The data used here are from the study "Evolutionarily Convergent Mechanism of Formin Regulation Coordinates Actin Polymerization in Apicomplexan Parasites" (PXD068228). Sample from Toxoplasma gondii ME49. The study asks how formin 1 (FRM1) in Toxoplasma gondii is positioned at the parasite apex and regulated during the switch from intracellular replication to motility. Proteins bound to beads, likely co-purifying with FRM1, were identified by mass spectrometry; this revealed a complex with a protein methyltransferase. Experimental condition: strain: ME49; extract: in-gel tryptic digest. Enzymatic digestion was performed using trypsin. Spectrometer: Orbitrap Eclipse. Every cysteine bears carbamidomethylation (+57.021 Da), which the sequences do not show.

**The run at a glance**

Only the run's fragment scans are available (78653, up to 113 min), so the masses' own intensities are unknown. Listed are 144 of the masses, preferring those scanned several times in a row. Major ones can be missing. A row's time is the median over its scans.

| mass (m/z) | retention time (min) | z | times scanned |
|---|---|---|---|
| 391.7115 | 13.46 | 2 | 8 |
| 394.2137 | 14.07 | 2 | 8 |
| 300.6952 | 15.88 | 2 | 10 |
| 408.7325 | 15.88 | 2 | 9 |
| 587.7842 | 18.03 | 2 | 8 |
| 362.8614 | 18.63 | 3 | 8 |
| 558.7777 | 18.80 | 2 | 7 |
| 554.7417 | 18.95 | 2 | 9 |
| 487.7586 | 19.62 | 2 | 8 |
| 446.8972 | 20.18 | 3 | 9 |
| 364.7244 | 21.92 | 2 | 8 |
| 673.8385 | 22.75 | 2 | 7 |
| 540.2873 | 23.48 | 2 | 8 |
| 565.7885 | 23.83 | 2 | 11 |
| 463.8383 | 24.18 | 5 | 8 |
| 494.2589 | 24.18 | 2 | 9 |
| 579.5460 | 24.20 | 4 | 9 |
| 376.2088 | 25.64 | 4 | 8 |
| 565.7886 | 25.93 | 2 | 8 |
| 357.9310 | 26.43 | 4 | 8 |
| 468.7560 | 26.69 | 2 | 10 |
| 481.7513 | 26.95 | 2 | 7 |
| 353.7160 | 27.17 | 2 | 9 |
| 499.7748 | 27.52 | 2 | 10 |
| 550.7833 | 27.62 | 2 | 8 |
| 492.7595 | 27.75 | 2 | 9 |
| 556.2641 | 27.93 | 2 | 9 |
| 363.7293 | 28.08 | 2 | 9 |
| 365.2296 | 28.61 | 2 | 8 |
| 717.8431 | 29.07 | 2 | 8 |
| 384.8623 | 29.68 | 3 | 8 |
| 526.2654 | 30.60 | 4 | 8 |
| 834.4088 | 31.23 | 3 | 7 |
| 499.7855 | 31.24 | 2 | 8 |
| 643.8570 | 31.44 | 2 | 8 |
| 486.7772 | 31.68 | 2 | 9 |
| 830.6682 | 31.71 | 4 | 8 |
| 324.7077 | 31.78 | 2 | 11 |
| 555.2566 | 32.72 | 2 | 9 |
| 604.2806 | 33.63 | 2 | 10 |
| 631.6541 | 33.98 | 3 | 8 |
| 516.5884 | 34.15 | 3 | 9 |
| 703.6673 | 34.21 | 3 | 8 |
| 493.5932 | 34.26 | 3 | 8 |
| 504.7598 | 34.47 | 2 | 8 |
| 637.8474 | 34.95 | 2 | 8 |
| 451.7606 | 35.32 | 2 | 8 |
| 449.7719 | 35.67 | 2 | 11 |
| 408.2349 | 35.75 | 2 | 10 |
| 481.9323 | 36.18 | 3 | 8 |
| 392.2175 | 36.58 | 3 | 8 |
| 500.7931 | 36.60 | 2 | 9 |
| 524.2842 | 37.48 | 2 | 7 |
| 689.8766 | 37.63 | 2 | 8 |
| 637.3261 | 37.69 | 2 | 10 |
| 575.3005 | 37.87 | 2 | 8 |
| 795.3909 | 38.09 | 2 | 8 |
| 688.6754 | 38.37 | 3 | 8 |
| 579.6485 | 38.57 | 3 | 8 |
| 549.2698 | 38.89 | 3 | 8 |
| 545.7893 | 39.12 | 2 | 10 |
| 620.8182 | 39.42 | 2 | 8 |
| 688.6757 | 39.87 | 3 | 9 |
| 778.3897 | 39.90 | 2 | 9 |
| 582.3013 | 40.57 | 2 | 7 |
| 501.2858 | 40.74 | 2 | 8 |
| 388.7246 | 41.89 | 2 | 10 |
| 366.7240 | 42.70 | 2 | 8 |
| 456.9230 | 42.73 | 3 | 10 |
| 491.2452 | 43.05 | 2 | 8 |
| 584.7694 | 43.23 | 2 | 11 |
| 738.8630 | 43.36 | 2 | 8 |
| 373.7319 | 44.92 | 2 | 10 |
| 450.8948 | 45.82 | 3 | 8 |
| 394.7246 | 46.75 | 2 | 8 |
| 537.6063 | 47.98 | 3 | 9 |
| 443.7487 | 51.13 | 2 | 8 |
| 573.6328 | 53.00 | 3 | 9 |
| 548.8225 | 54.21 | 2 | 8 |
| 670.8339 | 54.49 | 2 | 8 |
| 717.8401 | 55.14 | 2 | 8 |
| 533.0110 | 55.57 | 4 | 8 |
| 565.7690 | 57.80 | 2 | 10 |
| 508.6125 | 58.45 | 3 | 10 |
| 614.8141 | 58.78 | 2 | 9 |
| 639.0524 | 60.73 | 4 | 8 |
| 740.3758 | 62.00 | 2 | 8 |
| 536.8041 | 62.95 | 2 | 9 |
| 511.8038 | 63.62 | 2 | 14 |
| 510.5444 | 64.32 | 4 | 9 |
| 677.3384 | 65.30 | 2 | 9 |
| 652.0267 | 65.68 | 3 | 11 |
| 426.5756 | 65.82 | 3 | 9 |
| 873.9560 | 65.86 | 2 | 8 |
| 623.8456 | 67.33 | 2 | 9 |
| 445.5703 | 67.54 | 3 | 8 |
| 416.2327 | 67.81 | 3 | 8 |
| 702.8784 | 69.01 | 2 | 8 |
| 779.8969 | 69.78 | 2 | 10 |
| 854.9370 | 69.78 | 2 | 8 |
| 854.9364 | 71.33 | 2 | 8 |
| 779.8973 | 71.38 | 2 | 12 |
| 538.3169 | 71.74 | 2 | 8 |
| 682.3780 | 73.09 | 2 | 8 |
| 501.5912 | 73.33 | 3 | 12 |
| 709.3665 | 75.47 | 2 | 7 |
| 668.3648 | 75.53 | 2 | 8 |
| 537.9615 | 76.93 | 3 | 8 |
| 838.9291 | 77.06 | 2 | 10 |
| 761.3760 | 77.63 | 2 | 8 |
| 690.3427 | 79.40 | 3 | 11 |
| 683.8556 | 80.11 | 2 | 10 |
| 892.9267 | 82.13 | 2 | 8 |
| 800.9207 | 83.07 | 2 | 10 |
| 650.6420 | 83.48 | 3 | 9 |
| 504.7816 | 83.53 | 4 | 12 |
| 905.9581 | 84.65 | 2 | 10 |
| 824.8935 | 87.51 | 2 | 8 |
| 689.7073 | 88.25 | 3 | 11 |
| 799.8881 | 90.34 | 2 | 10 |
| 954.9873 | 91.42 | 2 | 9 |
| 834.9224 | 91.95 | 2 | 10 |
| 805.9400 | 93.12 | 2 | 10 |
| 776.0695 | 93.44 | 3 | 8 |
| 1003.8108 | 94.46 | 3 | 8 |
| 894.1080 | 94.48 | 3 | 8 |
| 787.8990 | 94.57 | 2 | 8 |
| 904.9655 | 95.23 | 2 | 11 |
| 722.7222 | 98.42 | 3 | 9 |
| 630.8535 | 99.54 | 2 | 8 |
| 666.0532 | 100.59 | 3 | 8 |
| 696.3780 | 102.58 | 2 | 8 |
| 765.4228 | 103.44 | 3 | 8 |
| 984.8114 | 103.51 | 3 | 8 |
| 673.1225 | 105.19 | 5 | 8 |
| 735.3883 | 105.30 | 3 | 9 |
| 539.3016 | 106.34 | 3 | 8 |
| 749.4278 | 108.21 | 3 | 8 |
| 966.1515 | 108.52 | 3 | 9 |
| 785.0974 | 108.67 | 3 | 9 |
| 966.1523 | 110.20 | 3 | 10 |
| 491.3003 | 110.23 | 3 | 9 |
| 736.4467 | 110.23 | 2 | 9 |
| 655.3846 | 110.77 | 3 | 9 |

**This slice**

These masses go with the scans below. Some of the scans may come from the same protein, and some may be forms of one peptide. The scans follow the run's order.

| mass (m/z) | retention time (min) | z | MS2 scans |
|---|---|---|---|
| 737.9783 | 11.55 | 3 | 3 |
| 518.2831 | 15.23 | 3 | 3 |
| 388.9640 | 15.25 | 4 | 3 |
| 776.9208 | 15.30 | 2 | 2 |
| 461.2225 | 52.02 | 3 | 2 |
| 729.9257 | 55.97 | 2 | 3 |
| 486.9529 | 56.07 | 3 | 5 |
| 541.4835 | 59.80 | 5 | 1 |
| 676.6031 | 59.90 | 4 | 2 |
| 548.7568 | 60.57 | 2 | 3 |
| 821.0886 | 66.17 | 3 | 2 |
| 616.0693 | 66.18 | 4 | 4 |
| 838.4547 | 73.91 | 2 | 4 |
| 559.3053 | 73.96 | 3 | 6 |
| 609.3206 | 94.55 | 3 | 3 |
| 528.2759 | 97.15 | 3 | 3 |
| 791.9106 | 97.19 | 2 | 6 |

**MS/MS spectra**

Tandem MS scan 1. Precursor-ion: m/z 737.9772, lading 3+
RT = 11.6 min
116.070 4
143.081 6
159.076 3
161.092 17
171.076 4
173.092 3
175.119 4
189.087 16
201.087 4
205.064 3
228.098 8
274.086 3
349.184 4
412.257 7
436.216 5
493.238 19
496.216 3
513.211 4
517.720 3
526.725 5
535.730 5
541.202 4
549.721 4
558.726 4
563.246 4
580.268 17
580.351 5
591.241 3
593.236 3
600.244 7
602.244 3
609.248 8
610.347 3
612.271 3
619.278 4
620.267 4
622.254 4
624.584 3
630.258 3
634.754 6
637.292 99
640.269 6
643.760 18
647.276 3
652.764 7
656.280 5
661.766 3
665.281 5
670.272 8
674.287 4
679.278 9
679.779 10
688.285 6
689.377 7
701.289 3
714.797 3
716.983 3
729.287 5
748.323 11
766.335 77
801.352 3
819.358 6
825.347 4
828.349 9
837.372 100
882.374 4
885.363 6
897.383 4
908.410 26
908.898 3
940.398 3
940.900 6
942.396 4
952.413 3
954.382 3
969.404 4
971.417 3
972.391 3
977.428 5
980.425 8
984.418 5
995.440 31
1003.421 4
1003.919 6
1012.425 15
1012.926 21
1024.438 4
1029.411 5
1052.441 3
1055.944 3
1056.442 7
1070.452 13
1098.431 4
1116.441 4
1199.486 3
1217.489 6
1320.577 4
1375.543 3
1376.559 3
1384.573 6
Peptide call: TSGSSGDHVGGAGM(ox)SAAEGSGSSSR
Match probability: 0.99
Other contenders: -
Protein: MSP (Major sperm protein) domain-containing protein (TGME49_318160, A0A125YLG8)
Peak identities: 175.12 = y1; 349.18 = y3; 436.22 = y4; 493.24 = y5; 580.27 = y6; 637.29 = y7; 766.34 = y8; 837.37 = y9; 908.41 = y10; 995.44 = y11; 1384.57 = y16; 940.40 = y21^2+; 656.28 = y22^3+; 1012.43 = y23^2+; 1055.94 = y24^2+; 189.09 = b2; 729.29 = b8; 828.35 = b9; 942.40 = b11; 1070.45 = b13; 535.73 = b13^2+; 1217.49 = b14; 609.25 = b14^2+; 652.76 = b15^2+; 688.29 = b16^2+; 563.25 = y6-NH3; 619.28 = y7-H2O; 620.27 = y7-NH3; 748.32 = y8-H2O; 819.36 = y9-H2O; 977.43 = y11-H2O; 1320.58 = y16-CH4SO; 980.43 = y23-CH4SO^2+; 1003.42 = y23-H2O^2+; 1003.92 = y23-NH3^2+; 171.08 = b2-H2O; 228.10 = b3-H2O; 1052.44 = b13-H2O; 526.73 = b13-H2O^2+; 643.76 = b15-H2O^2+; 679.28 = b16-H2O^2+; 714.80 = b17-H2O^2+; 161.09 = a2; 701.29 = a8; 143.08 = internal AA; 159.08 = internal SA; 173.09 = internal AE-CO; 201.09 = internal AE; 205.06 = internal GM(ox); 679.78 = b16-H2O^2+ isotope; 940.90 = y21^2+ isotope; 1012.93 = y23^2+ isotope; 1056.44 = y24^2+ isotope

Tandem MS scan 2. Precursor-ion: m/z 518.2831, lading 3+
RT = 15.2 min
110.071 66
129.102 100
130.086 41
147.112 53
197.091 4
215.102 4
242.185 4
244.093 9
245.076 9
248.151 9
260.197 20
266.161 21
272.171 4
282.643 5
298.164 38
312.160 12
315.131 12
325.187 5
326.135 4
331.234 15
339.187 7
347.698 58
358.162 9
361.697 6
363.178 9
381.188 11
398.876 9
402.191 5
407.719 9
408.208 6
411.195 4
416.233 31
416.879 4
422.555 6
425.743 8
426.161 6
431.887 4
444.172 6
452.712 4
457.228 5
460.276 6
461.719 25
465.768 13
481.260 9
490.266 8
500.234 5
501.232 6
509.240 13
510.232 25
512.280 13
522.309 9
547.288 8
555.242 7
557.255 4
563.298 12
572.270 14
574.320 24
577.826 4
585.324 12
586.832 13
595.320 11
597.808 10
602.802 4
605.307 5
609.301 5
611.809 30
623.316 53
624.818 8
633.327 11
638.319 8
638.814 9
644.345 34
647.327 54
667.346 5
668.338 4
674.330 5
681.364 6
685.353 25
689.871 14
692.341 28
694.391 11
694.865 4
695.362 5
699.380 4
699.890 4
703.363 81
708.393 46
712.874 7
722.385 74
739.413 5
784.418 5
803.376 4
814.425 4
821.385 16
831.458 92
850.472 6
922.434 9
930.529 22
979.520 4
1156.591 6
Peptide call: HKDELVKENEALK
Match probability: 0.99
Other contenders: -
Protein: MSP (Major sperm protein) domain-containing protein (TGME49_318160, A0A125YLG8)
Peak identities: 147.11 = y1; 260.20 = y2; 331.23 = y3; 460.28 = y4; 574.32 = y5; 703.36 = y6; 831.46 = y7; 416.23 = y7^2+; 930.53 = y8; 465.77 = y8^2+; 522.31 = y9^2+; 586.83 = y10^2+; 644.35 = y11^2+; 708.39 = y12^2+; 266.16 = b2; 381.19 = b3; 510.23 = b4; 623.32 = b5; 312.16 = b5^2+; 722.39 = b6; 361.70 = b6^2+; 850.47 = b7; 425.74 = b7^2+; 979.52 = b8; 490.27 = b8^2+; 547.29 = b9^2+; 611.81 = b10^2+; 647.33 = b11^2+; 129.10 = y1-H2O; 130.09 = y1-NH3; 242.19 = y2-H2O; 685.35 = y6-H2O; 814.43 = y7-NH3; 407.72 = y7-NH3^2+; 577.83 = y10-H2O^2+; 699.38 = y12-H2O^2+; 248.15 = b2-H2O; 363.18 = b3-H2O; 605.31 = b5-H2O; 481.26 = b8-H2O^2+; 602.80 = b10-H2O^2+; 638.32 = b11-H2O^2+; 638.81 = b11-NH3^2+; 694.87 = b12-H2O^2+; 595.32 = a5; 694.39 = a6; 512.28 = prec-H2O^3+; 244.09 = internal EN; 245.08 = internal DE; 315.13 = internal NEA; 358.16 = internal DEL; 444.17 = internal ENEA; 457.23 = internal DELV; 501.23 = internal KENE; 110.07 = immonium H; 695.36 = b12-H2O^2+ isotope

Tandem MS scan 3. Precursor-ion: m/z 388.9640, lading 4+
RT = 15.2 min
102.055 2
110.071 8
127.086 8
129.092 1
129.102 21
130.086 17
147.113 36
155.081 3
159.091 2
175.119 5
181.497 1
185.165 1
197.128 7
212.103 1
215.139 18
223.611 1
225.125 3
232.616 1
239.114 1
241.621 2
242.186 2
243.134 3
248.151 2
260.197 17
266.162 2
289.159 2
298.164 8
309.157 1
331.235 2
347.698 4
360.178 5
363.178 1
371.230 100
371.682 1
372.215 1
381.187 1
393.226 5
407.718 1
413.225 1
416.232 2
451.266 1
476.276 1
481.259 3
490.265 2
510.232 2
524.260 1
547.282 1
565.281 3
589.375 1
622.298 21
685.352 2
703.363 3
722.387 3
The same neutral mass as scan 2, at another charge and at about the same time. Recurring here: scan 2's b6, b8^2+, b9^2+, y1, y2, y3, y6 and y7^2+.
Peptide call: HKDELVKENEALK
Match probability: 0.99
Other contenders: -
Protein: MSP (Major sperm protein) domain-containing protein (TGME49_318160, A0A125YLG8)
Peak identities: 147.11 = y1; 260.20 = y2; 331.24 = y3; 703.36 = y6; 416.23 = y7^2+; 266.16 = b2; 381.19 = b3; 510.23 = b4; 722.39 = b6; 490.27 = b8^2+; 547.28 = b9^2+; 129.10 = y1-H2O; 130.09 = y1-NH3; 242.19 = y2-H2O; 685.35 = y6-H2O; 407.72 = y7-NH3^2+; 248.15 = b2-H2O; 363.18 = b3-H2O; 481.26 = b8-H2O^2+; 102.06 = immonium E; 110.07 = immonium H

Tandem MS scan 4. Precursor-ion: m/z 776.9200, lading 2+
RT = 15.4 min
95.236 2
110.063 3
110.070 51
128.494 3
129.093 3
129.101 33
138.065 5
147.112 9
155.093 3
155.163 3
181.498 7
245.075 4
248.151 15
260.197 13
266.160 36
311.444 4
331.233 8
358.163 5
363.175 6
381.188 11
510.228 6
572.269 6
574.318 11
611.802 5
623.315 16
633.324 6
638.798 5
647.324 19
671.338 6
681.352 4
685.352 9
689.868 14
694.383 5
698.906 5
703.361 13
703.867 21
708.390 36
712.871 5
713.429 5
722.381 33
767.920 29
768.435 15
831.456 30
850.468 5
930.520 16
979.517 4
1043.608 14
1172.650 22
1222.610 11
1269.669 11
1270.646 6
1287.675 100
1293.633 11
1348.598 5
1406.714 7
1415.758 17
The same neutral mass as scan 3, at another charge and at about the same time. The peaks in common include scan 3's b2, b3, b4, b6, y1, y2, y3 and y6.
Peptide call: HKDELVKENEALK
Match probability: 0.99
Other contenders: -
Protein: MSP (Major sperm protein) domain-containing protein (TGME49_318160, A0A125YLG8)
Peak identities: 147.11 = y1; 260.20 = y2; 331.23 = y3; 574.32 = y5; 703.36 = y6; 831.46 = y7; 930.52 = y8; 1043.61 = y9; 1172.65 = y10; 1287.68 = y11; 1415.76 = y12; 708.39 = y12^2+; 266.16 = b2; 381.19 = b3; 510.23 = b4; 623.32 = b5; 722.38 = b6; 850.47 = b7; 979.52 = b8; 1222.61 = b10; 611.80 = b10^2+; 1293.63 = b11; 647.32 = b11^2+; 1406.71 = b12; 703.87 = b12^2+; 129.10 = y1-H2O; 685.35 = y6-H2O; 1269.67 = y11-H2O; 1270.65 = y11-NH3; 248.15 = b2-H2O; 363.18 = b3-H2O; 694.38 = a6; 767.92 = prec-H2O^2+; 245.08 = internal DE; 110.07 = immonium H

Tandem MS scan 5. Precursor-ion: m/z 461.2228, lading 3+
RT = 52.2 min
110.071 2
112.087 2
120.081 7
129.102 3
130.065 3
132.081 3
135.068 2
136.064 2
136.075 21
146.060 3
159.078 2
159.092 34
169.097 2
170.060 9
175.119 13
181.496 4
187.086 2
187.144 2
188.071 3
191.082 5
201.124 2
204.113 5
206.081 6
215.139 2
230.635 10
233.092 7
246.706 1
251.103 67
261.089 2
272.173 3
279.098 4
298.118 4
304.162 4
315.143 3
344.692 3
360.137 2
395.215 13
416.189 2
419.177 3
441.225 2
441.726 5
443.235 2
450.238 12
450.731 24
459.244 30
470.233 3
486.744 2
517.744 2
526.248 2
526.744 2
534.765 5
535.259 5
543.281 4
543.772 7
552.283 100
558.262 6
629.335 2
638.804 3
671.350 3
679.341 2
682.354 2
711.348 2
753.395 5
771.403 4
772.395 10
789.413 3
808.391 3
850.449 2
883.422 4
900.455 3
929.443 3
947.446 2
Peptide call: DYWQTLDRER
Match probability: 0.99
Other contenders: -
Protein: MSP (Major sperm protein) domain-containing protein (TGME49_318160, A0A125YLG8)
Peak identities: 175.12 = y1; 304.16 = y2; 230.64 = y3^2+; 344.69 = y5^2+; 395.22 = y6^2+; 459.24 = y7^2+; 552.28 = y8^2+; 279.10 = b2; 443.24 = y3-NH3; 558.26 = y4-NH3; 671.35 = y5-NH3; 772.40 = y6-NH3; 900.46 = y7-NH3; 450.24 = y7-H2O^2+; 450.73 = y7-NH3^2+; 543.28 = y8-H2O^2+; 543.77 = y8-NH3^2+; 261.09 = b2-H2O; 251.10 = a2; 187.14 = internal TL-CO; 215.14 = internal TL; 315.14 = internal WQ; 112.09 = immonium R-NH3; 136.08 = immonium Y; 159.09 = immonium W

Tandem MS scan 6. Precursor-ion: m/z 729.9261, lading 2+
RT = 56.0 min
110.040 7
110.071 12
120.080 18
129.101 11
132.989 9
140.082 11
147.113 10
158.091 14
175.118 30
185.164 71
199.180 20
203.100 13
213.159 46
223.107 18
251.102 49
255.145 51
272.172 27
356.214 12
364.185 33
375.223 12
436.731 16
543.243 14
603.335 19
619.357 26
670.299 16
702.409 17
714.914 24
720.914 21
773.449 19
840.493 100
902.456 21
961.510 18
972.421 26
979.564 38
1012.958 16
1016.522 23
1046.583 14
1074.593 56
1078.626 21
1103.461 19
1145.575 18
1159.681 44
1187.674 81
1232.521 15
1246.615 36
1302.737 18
Peptide call: SYLVRPSTGIIPR
Match probability: 0.99
Other contenders: -
Protein: MSP (Major sperm protein) domain-containing protein (TGME49_318160, A0A125YLG8)
Peak identities: 175.12 = y1; 272.17 = y2; 840.49 = y8; 251.10 = b2; 364.19 = b3; 619.36 = b5; 961.51 = b9; 1074.59 = b10; 1187.67 = b11; 158.09 = y1-NH3; 255.15 = y2-NH3; 979.56 = y9-NH3; 1078.63 = y10-NH3; 223.11 = a2; 1159.68 = a11; 720.91 = prec-H2O^2+
Likely interfering peptide: LVTENEAVEVVEK/2 at m/z 729.89, with 147.11 = y1; 213.16 = b2; 375.22 = y3; 603.34 = y5; 1016.52 = y9; 1246.62 = y11

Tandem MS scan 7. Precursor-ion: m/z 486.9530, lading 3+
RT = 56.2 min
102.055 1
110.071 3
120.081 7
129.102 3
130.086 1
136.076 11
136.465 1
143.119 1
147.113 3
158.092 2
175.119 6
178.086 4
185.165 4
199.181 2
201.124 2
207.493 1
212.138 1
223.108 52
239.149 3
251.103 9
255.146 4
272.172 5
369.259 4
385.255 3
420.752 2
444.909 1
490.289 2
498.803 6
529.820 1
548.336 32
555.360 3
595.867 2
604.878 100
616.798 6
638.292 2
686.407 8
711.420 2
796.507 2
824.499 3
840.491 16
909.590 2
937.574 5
Same neutral mass as scan 6, in a different charge state and at about the same time. Recurring here: scan 6's b2, y1, y2 and y8.
Peptide call: SYLVRPSTGIIPR
Match probability: 0.99
Other contenders: -
Protein: MSP (Major sperm protein) domain-containing protein (TGME49_318160, A0A125YLG8)
Peak identities: 175.12 = y1; 272.17 = y2; 385.26 = y3; 555.36 = y5; 840.49 = y8; 420.75 = y8^2+; 498.80 = y9^2+; 548.34 = y10^2+; 604.88 = y11^2+; 686.41 = y12^2+; 251.10 = b2; 158.09 = y1-NH3; 255.15 = y2-NH3; 490.29 = y9-NH3^2+; 595.87 = y11-H2O^2+; 223.11 = a2; 369.26 = internal LVR; 136.08 = immonium Y

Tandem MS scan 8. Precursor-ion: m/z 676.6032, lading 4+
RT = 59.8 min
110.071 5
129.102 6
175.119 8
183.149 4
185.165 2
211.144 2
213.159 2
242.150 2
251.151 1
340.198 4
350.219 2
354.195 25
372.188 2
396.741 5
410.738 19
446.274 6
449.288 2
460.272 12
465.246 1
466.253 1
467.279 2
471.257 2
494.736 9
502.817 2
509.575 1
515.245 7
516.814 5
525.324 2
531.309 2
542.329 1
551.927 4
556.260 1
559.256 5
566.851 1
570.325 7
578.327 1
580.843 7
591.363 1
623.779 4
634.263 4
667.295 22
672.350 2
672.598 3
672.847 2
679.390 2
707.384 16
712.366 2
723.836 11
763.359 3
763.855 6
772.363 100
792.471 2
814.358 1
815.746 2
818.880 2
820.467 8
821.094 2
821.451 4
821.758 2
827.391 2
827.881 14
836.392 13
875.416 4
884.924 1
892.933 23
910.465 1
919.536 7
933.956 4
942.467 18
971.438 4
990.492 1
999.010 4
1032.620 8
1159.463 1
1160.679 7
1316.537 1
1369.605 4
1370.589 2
Peptide call: GGKEVVHIVLQPLSEEPTRPCSDR
Match probability: 0.99
Other contenders: -
Protein: MSP (Major sperm protein) domain-containing protein (TGME49_318160, A0A125YLG8)
Peak identities: 175.12 = y1; 634.26 = y5; 494.74 = y8^2+; 559.26 = y9^2+; 623.78 = y10^2+; 667.30 = y11^2+; 723.84 = y12^2+; 772.36 = y13^2+; 515.25 = y13^3+; 836.39 = y14^2+; 892.93 = y15^2+; 942.47 = y16^2+; 999.01 = y17^2+; 821.09 = y21^3+; 372.19 = b4; 471.26 = b5; 570.33 = b6; 707.38 = b7; 354.20 = b7^2+; 820.47 = b8; 410.74 = b8^2+; 919.54 = b9; 460.27 = b9^2+; 1032.62 = b10; 516.81 = b10^2+; 1160.68 = b11; 580.84 = b11^2+; 971.44 = y8-NH3; 763.36 = y13-H2O^2+; 763.86 = y13-NH3^2+; 827.39 = y14-H2O^2+; 827.88 = y14-NH3^2+; 933.96 = y16-NH3^2+; 990.49 = y17-NH3^2+; 542.33 = a6; 679.39 = a7; 792.47 = a8; 672.35 = prec-NH3^4+; 183.15 = internal PL-CO; 185.17 = internal IV-CO; 211.14 = internal PL; 213.16 = internal IV; 242.15 = internal LQ; 251.15 = internal HI; 350.22 = internal VHI; 449.29 = internal VVHI; 465.25 = internal EVVH; 556.26 = internal PLSEE; 110.07 = immonium H; 672.60 = prec-NH3^4+ isotope; 672.85 = prec-NH3^4+ 2nd isotope

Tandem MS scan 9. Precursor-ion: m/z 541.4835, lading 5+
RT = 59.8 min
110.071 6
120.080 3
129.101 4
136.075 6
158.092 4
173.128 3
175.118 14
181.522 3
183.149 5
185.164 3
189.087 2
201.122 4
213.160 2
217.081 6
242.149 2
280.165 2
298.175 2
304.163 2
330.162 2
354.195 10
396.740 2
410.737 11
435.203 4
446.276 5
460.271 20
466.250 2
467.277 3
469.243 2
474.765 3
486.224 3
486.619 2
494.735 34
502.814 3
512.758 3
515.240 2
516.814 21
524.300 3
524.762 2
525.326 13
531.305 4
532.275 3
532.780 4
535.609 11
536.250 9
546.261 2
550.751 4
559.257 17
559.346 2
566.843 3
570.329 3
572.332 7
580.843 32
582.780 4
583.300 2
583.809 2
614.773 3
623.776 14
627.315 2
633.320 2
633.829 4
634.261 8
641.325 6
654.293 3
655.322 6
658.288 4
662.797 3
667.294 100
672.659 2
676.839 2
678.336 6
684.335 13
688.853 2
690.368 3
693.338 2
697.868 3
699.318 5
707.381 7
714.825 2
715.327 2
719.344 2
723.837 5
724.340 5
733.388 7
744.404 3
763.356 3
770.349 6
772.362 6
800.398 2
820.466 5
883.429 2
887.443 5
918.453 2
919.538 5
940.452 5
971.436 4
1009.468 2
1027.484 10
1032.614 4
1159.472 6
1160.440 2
The same neutral mass as scan 8, in a different charge state and at about the same time. The peaks in common include scan 8's y5, y8^2+, y9^2+, y10^2+, y11^2+, y12^2+, y13^2+ and y13^3+.
Peptide call: GGKEVVHIVLQPLSEEPTRPCSDR
Match probability: 0.99
Other contenders: -
Protein: MSP (Major sperm protein) domain-containing protein (TGME49_318160, A0A125YLG8)
Peak identities: 175.12 = y1; 634.26 = y5; 494.74 = y8^2+; 330.16 = y8^3+; 559.26 = y9^2+; 623.78 = y10^2+; 667.29 = y11^2+; 723.84 = y12^2+; 772.36 = y13^2+; 515.24 = y13^3+; 570.33 = b6; 707.38 = b7; 354.20 = b7^2+; 820.47 = b8; 410.74 = b8^2+; 919.54 = b9; 460.27 = b9^2+; 1032.61 = b10; 516.81 = b10^2+; 580.84 = b11^2+; 486.62 = b14^3+; 158.09 = y1-NH3; 971.44 = y8-NH3; 486.22 = y8-NH3^2+; 614.77 = y10-H2O^2+; 658.29 = y11-H2O^2+; 714.83 = y12-H2O^2+; 715.33 = y12-NH3^2+; 763.36 = y13-H2O^2+; 572.33 = b11-NH3^2+; 173.13 = internal LS-CO; 185.16 = internal IV-CO; 189.09 = internal SE-CO; 201.12 = internal LS; 213.16 = internal IV; 217.08 = internal SE; 242.15 = internal LQ; 280.17 = internal PLS-H2O; 298.18 = internal PLS; 110.07 = immonium H; 724.34 = y12^2+ isotope

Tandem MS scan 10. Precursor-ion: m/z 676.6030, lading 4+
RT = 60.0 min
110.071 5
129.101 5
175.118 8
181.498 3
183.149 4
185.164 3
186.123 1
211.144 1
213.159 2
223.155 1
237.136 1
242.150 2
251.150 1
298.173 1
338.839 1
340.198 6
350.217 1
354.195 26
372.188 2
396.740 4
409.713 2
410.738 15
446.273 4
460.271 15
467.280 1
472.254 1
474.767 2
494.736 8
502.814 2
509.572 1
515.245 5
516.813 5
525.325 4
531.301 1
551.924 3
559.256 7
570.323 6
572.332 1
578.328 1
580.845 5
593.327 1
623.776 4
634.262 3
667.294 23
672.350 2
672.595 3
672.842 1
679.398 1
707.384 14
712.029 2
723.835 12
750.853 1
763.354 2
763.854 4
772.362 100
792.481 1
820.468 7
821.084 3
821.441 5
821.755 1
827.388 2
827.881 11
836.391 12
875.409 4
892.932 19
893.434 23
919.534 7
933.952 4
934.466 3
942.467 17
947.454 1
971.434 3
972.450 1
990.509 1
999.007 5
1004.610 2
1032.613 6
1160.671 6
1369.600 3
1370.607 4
The same precursor as scan 8 and at about the same time. The peaks in common include scan 8's y12^2+, y13^2+, y13^3+, y14^2+, y15^2+, y16^2+, y17^2+ and y21^3+.
Peptide call: GGKEVVHIVLQPLSEEPTRPCSDR
Match probability: 0.99
Other contenders: -
Protein: MSP (Major sperm protein) domain-containing protein (TGME49_318160, A0A125YLG8)
Peak identities: 175.12 = y1; 634.26 = y5; 494.74 = y8^2+; 559.26 = y9^2+; 623.78 = y10^2+; 667.29 = y11^2+; 723.84 = y12^2+; 772.36 = y13^2+; 515.25 = y13^3+; 836.39 = y14^2+; 892.93 = y15^2+; 942.47 = y16^2+; 999.01 = y17^2+; 712.03 = y18^3+; 821.08 = y21^3+; 372.19 = b4; 570.32 = b6; 707.38 = b7; 354.20 = b7^2+; 820.47 = b8; 410.74 = b8^2+; 919.53 = b9; 460.27 = b9^2+; 1032.61 = b10; 516.81 = b10^2+; 1160.67 = b11; 580.85 = b11^2+; 971.43 = y8-NH3; 763.35 = y13-H2O^2+; 763.85 = y13-NH3^2+; 827.39 = y14-H2O^2+; 827.88 = y14-NH3^2+; 933.95 = y16-NH3^2+; 572.33 = b11-NH3^2+; 672.35 = prec-NH3^4+; 183.15 = internal PL-CO; 185.16 = internal IV-CO; 186.12 = internal GK; 211.14 = internal PL; 213.16 = internal IV; 223.16 = internal HI-CO; 237.14 = internal VH; 242.15 = internal LQ; 251.15 = internal HI; 350.22 = internal VHI; 110.07 = immonium H; 672.60 = prec-NH3^4+ isotope; 672.84 = prec-NH3^4+ 2nd isotope; 893.43 = y15^2+ isotope

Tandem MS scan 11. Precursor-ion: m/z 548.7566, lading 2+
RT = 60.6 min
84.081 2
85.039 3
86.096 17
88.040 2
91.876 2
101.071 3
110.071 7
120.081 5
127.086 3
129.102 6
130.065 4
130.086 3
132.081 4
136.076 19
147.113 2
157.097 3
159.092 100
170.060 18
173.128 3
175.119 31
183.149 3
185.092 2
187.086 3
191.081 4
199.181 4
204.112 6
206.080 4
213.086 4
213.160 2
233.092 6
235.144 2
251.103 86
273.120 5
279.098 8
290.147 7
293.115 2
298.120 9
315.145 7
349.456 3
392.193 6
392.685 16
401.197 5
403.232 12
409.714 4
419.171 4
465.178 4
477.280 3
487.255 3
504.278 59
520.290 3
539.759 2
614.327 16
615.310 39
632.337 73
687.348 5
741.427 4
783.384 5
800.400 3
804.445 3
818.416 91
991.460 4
Relative to scan 5, this peptide measures about 285.15 Da lighter. Recurring here: scan 5's b2 and y1. Shifted by that mass, divided by the ion's charge: scan 5's y8^2+ to 409.71 (y6^2+ here).
Peptide call: DYWQTLDR
Match probability: 0.99
Other contenders: -
Protein: MSP (Major sperm protein) domain-containing protein (TGME49_318160, A0A125YLG8)
Peak identities: 175.12 = y1; 290.15 = y2; 403.23 = y3; 504.28 = y4; 632.34 = y5; 818.42 = y6; 409.71 = y6^2+; 279.10 = b2; 465.18 = b3; 273.12 = y2-NH3; 487.26 = y4-NH3; 614.33 = y5-H2O; 615.31 = y5-NH3; 800.40 = y6-H2O; 401.20 = y6-NH3^2+; 88.04 = a1; 251.10 = a2; 315.15 = internal WQ; 86.10 = immonium L/I; 101.07 = immonium Q; 136.08 = immonium Y; 159.09 = immonium W

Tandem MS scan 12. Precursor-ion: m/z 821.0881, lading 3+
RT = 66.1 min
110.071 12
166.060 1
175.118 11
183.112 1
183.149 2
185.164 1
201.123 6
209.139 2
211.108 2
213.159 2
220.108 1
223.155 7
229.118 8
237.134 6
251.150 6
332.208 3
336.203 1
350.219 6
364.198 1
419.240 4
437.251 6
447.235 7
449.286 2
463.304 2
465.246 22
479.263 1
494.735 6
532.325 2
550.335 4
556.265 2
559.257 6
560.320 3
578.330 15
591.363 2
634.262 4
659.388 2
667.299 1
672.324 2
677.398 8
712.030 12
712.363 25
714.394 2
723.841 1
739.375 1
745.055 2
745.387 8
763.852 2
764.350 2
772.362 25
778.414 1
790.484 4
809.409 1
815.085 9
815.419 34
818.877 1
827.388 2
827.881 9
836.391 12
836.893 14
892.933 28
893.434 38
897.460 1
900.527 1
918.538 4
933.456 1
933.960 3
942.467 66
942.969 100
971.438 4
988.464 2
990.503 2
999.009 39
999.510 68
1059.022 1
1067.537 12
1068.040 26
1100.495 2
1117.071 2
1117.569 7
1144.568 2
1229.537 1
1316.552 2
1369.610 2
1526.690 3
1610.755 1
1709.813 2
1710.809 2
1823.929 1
Relative to scan 9, this peptide measures about 242.14 Da lighter. The peaks in common include that scan's y1, y5, y8^2+, y9^2+, y11^2+, y12^2+ and y13^2+. Shifted by that mass: that scan's b7 to 465.25 (b4 here), b8 to 578.33 (b5 here), b9 to 677.40 (b6 here), b10 to 790.48 (b7 here).
Peptide call: EVVHIVLQPLSEEPTRPCSDR
Match probability: 0.99
Other contenders: -
Protein: MSP (Major sperm protein) domain-containing protein (TGME49_318160, A0A125YLG8)
Peak identities: 175.12 = y1; 634.26 = y5; 988.46 = y8; 494.74 = y8^2+; 559.26 = y9^2+; 667.30 = y11^2+; 723.84 = y12^2+; 772.36 = y13^2+; 836.39 = y14^2+; 892.93 = y15^2+; 942.47 = y16^2+; 999.01 = y17^2+; 1067.54 = y18^2+; 712.03 = y18^3+; 1117.07 = y19^2+; 745.06 = y19^3+; 229.12 = b2; 465.25 = b4; 578.33 = b5; 677.40 = b6; 790.48 = b7; 918.54 = b8; 971.44 = y8-NH3; 1316.55 = y11-NH3; 1526.69 = y13-NH3; 763.85 = y13-NH3^2+; 827.39 = y14-H2O^2+; 827.88 = y14-NH3^2+; 933.46 = y16-H2O^2+; 933.96 = y16-NH3^2+; 990.50 = y17-NH3^2+; 1059.02 = y18-NH3^2+; 211.11 = b2-H2O; 447.24 = b4-H2O; 560.32 = b5-H2O; 659.39 = b6-H2O; 900.53 = b8-H2O; 201.12 = a2; 437.25 = a4; 550.34 = a5; 815.09 = prec-H2O^3+; 815.42 = prec-NH3^3+; 185.16 = internal IV-CO; 209.14 = internal VH-CO; 213.16 = internal IV; 223.16 = internal HI-CO; 237.13 = internal VH; 251.15 = internal HI; 336.20 = internal VVH; 350.22 = internal VHI; 449.29 = internal VVHI; 463.30 = internal HIVL; 556.27 = internal PLSEE; 110.07 = immonium H; 712.36 = y18^3+ isotope; 764.35 = y13-NH3^2+ isotope; 836.89 = y14^2+ isotope; 893.43 = y15^2+ isotope; 942.97 = y16^2+ isotope; 999.51 = y17^2+ isotope; 1068.04 = y18^2+ isotope

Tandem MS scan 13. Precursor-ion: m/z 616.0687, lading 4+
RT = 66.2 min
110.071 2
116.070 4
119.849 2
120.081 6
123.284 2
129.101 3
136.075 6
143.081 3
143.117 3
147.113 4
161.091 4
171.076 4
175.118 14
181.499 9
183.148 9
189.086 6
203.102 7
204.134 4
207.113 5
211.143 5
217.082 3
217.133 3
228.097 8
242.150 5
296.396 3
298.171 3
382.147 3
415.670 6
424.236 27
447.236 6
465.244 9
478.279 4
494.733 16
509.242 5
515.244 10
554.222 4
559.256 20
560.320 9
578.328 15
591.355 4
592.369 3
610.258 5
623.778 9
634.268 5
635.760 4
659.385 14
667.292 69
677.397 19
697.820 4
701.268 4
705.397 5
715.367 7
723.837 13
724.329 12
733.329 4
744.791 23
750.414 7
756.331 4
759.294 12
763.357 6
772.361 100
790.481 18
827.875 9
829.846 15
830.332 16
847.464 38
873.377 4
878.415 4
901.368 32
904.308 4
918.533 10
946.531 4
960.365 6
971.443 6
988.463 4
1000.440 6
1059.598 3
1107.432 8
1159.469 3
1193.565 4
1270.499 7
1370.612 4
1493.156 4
Same neutral mass as scan 12, at another charge and at about the same time. The peaks in common include that scan's y1, y5, y8, y8^2+, y9^2+, y11^2+, y12^2+ and y13^2+.
Peptide call: EVVHIVLQPLSEEPTRPCSDR
Match probability: 0.99
Other contenders: -
Protein: MSP (Major sperm protein) domain-containing protein (TGME49_318160, A0A125YLG8)
Peak identities: 175.12 = y1; 634.27 = y5; 988.46 = y8; 494.73 = y8^2+; 559.26 = y9^2+; 623.78 = y10^2+; 667.29 = y11^2+; 723.84 = y12^2+; 772.36 = y13^2+; 515.24 = y13^3+; 465.24 = b4; 578.33 = b5; 677.40 = b6; 790.48 = b7; 918.53 = b8; 971.44 = y8-NH3; 763.36 = y13-H2O^2+; 827.88 = y14-NH3^2+; 447.24 = b4-H2O; 560.32 = b5-H2O; 659.39 = b6-H2O; 183.15 = internal PL-CO; 189.09 = internal SE-CO; 211.14 = internal PL; 217.08 = internal SE; 242.15 = internal LQ; 110.07 = immonium H

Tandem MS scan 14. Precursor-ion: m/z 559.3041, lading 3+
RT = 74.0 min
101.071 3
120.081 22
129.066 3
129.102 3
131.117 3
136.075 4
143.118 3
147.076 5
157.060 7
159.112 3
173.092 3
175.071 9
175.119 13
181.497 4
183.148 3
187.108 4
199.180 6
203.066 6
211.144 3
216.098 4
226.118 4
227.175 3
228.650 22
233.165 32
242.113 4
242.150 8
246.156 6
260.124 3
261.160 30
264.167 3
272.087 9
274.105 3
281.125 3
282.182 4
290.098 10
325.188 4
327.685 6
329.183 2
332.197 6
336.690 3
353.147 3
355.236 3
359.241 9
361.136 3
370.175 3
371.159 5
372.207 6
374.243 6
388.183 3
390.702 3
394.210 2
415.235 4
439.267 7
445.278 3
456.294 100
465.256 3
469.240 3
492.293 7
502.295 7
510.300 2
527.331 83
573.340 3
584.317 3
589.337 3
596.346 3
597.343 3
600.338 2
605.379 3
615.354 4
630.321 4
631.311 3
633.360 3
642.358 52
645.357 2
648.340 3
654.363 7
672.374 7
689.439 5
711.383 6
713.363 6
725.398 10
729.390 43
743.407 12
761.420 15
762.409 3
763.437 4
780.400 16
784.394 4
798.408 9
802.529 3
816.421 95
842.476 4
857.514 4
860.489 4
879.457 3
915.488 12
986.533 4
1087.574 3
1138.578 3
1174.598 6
Peptide call: FLIQSTAVSSDAPLAR
Match probability: 0.99
Other contenders: -
Protein: MSP (Major sperm protein) domain-containing protein (TGME49_318160, A0A125YLG8)
Peak identities: 175.12 = y1; 246.16 = y2; 359.24 = y3; 456.29 = y4; 228.65 = y4^2+; 527.33 = y5; 264.17 = y5^2+; 642.36 = y6; 729.39 = y7; 816.42 = y8; 915.49 = y9; 986.53 = y10; 1087.57 = y11; 1174.60 = y12; 261.16 = b2; 374.24 = b3; 589.34 = b5; 761.42 = b7; 860.49 = b8; 439.27 = y4-NH3; 510.30 = y5-NH3; 711.38 = y7-H2O; 798.41 = y8-H2O; 672.37 = b6-H2O; 743.41 = b7-H2O; 842.48 = b8-H2O; 233.17 = a2; 147.08 = internal SS-CO; 157.06 = internal SS-H2O; 159.11 = internal VS-CO; 173.09 = internal TA; 175.07 = internal SS; 183.15 = internal PL-CO; 187.11 = internal VS; 199.18 = internal LI-CO; 203.07 = internal SD; 211.14 = internal PL; 216.10 = internal QS; 227.18 = internal LI; 242.11 = internal STA-H2O; 242.15 = internal IQ; 260.12 = internal STA; 272.09 = internal SSD-H2O; 274.11 = internal SDA; 282.18 = internal APL; 290.10 = internal SSD; 329.18 = internal IQS; 355.24 = internal LIQ; 361.14 = internal SSDA; 371.16 = internal SDAP; 388.18 = internal QSTA; 101.07 = immonium Q; 120.08 = immonium F

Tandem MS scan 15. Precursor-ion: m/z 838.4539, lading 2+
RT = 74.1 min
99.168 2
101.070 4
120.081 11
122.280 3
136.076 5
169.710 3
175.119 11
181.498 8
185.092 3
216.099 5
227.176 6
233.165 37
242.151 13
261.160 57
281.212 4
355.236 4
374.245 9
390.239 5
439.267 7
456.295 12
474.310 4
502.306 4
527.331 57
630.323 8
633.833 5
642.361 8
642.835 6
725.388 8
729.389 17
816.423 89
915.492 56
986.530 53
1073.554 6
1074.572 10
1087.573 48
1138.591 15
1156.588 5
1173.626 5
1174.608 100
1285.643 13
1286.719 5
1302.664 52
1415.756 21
Same neutral mass as scan 14, at another charge and at about the same time. Shared peaks include that scan's y5, y6, y7, y8, y9, y10, y11 and y12.
Peptide call: FLIQSTAVSSDAPLAR
Match probability: 0.99
Other contenders: -
Protein: MSP (Major sperm protein) domain-containing protein (TGME49_318160, A0A125YLG8)
Peak identities: 175.12 = y1; 456.30 = y4; 527.33 = y5; 642.36 = y6; 729.39 = y7; 816.42 = y8; 915.49 = y9; 986.53 = y10; 1087.57 = y11; 1174.61 = y12; 1302.66 = y13; 1415.76 = y14; 261.16 = b2; 374.25 = b3; 502.31 = b4; 439.27 = y4-NH3; 1156.59 = y12-H2O; 1285.64 = y13-NH3; 642.84 = y13-H2O^2+; 233.17 = a2; 474.31 = a4; 216.10 = internal QS; 227.18 = internal LI; 242.15 = internal IQ; 355.24 = internal LIQ; 101.07 = immonium Q; 120.08 = immonium F

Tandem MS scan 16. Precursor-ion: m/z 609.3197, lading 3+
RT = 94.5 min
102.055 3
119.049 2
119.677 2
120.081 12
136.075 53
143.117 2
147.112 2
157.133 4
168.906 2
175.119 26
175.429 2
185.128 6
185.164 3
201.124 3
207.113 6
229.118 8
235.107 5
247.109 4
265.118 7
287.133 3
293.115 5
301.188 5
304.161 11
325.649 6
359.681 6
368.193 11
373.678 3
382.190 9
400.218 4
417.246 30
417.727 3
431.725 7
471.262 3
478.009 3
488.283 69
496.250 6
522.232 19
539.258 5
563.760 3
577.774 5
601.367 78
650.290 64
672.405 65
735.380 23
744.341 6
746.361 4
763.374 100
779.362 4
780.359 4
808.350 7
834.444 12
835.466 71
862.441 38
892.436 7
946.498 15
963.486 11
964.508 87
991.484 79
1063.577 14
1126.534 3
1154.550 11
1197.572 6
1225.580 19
Peptide call: SRYDQLVEYALALER
Match probability: 0.99
Other contenders: -
Protein: MSP (Major sperm protein) domain-containing protein (TGME49_318160, A0A125YLG8)
Peak identities: 175.12 = y1; 304.16 = y2; 417.25 = y3; 488.28 = y4; 601.37 = y5; 301.19 = y5^2+; 672.41 = y6; 835.47 = y7; 964.51 = y8; 1063.58 = y9; 522.23 = b4; 650.29 = b5; 325.65 = b5^2+; 763.37 = b6; 382.19 = b6^2+; 862.44 = b7; 431.73 = b7^2+; 991.48 = b8; 496.25 = b8^2+; 1154.55 = b9; 577.77 = b9^2+; 1225.58 = b10; 287.13 = y2-NH3; 400.22 = y3-NH3; 946.50 = y8-H2O; 373.68 = b6-NH3^2+; 735.38 = a6; 834.44 = a7; 963.49 = a8; 157.13 = internal AL-CO; 185.13 = internal AL; 201.12 = internal VE-CO; 207.11 = internal YA-CO; 229.12 = internal VE; 235.11 = internal YA; 265.12 = internal EY-CO; 293.12 = internal EY; 102.06 = immonium E; 136.08 = immonium Y

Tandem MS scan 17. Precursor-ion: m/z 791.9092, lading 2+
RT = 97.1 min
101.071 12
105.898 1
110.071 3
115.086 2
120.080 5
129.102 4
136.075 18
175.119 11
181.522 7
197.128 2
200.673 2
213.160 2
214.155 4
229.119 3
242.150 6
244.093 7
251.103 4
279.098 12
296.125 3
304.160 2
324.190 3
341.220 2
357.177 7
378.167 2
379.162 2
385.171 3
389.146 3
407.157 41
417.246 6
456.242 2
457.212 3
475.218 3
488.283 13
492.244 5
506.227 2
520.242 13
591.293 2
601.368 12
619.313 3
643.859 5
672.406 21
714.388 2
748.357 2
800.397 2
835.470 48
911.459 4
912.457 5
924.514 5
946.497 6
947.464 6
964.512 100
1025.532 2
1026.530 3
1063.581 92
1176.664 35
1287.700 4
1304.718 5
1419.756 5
Relative to scan 16, this peptide measures about 243.13 Da lighter. Shared peaks include that scan's y2, y3, y4, y5, y6, y7, y8 and y9. Moved by the same mass: that scan's b4 to 279.10 (b2 here), b5 to 407.16 (b3 here), b6 to 520.24 (b4 here), b7 to 619.31 (b5 here), b8 to 748.36 (b6 here).
Peptide call: YDQLVEYALALER
Match probability: 0.99
Other contenders: -
Protein: MSP (Major sperm protein) domain-containing protein (TGME49_318160, A0A125YLG8)
Peak identities: 175.12 = y1; 304.16 = y2; 417.25 = y3; 488.28 = y4; 601.37 = y5; 672.41 = y6; 835.47 = y7; 964.51 = y8; 1063.58 = y9; 1176.66 = y10; 1304.72 = y11; 1419.76 = y12; 279.10 = b2; 407.16 = b3; 520.24 = b4; 619.31 = b5; 748.36 = b6; 946.50 = y8-H2O; 1287.70 = y11-NH3; 643.86 = y11-H2O^2+; 389.15 = b3-H2O; 251.10 = a2; 379.16 = a3; 492.24 = a4; 213.16 = internal LV; 214.16 = internal QL-CO; 229.12 = internal VE; 242.15 = internal QL; 244.09 = internal DQ; 341.22 = internal QLV; 357.18 = internal DQL; 101.07 = immonium Q; 136.08 = immonium Y

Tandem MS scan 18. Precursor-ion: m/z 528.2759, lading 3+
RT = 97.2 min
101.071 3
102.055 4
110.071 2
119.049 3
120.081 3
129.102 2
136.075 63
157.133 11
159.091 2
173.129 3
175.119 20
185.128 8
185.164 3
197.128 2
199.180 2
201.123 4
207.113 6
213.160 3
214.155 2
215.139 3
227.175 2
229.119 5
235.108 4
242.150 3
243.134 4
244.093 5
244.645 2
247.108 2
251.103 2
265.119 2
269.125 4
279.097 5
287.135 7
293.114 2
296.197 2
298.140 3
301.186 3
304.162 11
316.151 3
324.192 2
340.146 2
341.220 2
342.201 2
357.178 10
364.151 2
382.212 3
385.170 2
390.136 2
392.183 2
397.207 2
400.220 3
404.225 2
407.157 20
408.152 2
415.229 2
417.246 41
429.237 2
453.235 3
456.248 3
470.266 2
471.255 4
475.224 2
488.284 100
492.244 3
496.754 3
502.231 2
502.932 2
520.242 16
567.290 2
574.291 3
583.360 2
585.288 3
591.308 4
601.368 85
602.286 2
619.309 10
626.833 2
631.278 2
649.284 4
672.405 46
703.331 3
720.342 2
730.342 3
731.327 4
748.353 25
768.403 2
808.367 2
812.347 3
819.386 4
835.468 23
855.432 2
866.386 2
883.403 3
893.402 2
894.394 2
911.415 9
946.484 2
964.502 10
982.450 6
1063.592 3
Same neutral mass as scan 17, in a different charge state and at about the same time. Shared peaks include scan 17's y1, y2, y3, y4, y5, y6, y7 and y8.
Peptide call: YDQLVEYALALER
Match probability: 0.99
Other contenders: -
Protein: MSP (Major sperm protein) domain-containing protein (TGME49_318160, A0A125YLG8)
Peak identities: 175.12 = y1; 304.16 = y2; 417.25 = y3; 488.28 = y4; 244.65 = y4^2+; 601.37 = y5; 301.19 = y5^2+; 672.41 = y6; 835.47 = y7; 964.50 = y8; 279.10 = b2; 407.16 = b3; 520.24 = b4; 619.31 = b5; 748.35 = b6; 911.42 = b7; 982.45 = b8; 287.14 = y2-NH3; 400.22 = y3-NH3; 471.26 = y4-NH3; 583.36 = y5-H2O; 502.23 = b4-H2O; 602.29 = b5-NH3; 730.34 = b6-H2O; 731.33 = b6-NH3; 893.40 = b7-H2O; 894.39 = b7-NH3; 251.10 = a2; 492.24 = a4; 157.13 = internal AL-CO; 185.13 = internal AL; 185.16 = internal LV-CO; 201.12 = internal VE-CO; 207.11 = internal YA-CO; 213.16 = internal LV; 214.16 = internal QL-CO; 215.14 = internal LE-CO; 229.12 = internal VE; 235.11 = internal YA; 242.15 = internal QL; 243.13 = internal LE; 244.09 = internal DQ; 265.12 = internal EY-CO; 293.11 = internal EY; 324.19 = internal LVE-H2O; 341.22 = internal QLV; 342.20 = internal LVE; 357.18 = internal DQL; 364.15 = internal EYA; 392.18 = internal VEY; 456.25 = internal DQLV; 101.07 = immonium Q; 102.06 = immonium E; 136.08 = immonium Y

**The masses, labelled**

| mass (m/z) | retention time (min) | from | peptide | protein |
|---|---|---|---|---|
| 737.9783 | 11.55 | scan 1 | TSGSSGDHVGGAGM(ox)SAAEGSGSSSR | MSP (Major sperm protein) domain-containing protein (A0A125YLG8) |
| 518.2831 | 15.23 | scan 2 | HKDELVKENEALK | MSP (Major sperm protein) domain-containing protein (A0A125YLG8) |
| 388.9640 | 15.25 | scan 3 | HKDELVKENEALK | MSP (Major sperm protein) domain-containing protein (A0A125YLG8) |
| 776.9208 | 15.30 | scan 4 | HKDELVKENEALK | MSP (Major sperm protein) domain-containing protein (A0A125YLG8) |
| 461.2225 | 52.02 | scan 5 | DYWQTLDRER | MSP (Major sperm protein) domain-containing protein (A0A125YLG8) |
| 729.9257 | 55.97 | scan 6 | SYLVRPSTGIIPR | MSP (Major sperm protein) domain-containing protein (A0A125YLG8) |
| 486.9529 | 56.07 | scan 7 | SYLVRPSTGIIPR | MSP (Major sperm protein) domain-containing protein (A0A125YLG8) |
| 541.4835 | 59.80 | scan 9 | GGKEVVHIVLQPLSEEPTRPCSDR | MSP (Major sperm protein) domain-containing protein (A0A125YLG8) |
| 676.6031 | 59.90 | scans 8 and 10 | GGKEVVHIVLQPLSEEPTRPCSDR | MSP (Major sperm protein) domain-containing protein (A0A125YLG8) |
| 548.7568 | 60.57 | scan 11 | DYWQTLDR | MSP (Major sperm protein) domain-containing protein (A0A125YLG8) |
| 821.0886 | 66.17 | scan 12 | EVVHIVLQPLSEEPTRPCSDR | MSP (Major sperm protein) domain-containing protein (A0A125YLG8) |
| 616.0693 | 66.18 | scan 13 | EVVHIVLQPLSEEPTRPCSDR | MSP (Major sperm protein) domain-containing protein (A0A125YLG8) |
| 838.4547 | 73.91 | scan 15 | FLIQSTAVSSDAPLAR | MSP (Major sperm protein) domain-containing protein (A0A125YLG8) |
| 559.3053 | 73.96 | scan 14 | FLIQSTAVSSDAPLAR | MSP (Major sperm protein) domain-containing protein (A0A125YLG8) |
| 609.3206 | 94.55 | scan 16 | SRYDQLVEYALALER | MSP (Major sperm protein) domain-containing protein (A0A125YLG8) |
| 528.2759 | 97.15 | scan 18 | YDQLVEYALALER | MSP (Major sperm protein) domain-containing protein (A0A125YLG8) |
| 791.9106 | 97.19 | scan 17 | YDQLVEYALALER | MSP (Major sperm protein) domain-containing protein (A0A125YLG8) |

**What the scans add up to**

- Scans 1, 2, 3, 4, 5, 6, 7, 8, 9, 10, 11, 12, 13, 14, 15, 16, 17 and 18: 10 peptides of MSP (Major sperm protein) domain-containing protein (TGME49_318160, A0A125YLG8). These scans cover residues 49-111, 123-147 and 167-194 of its 239 residues.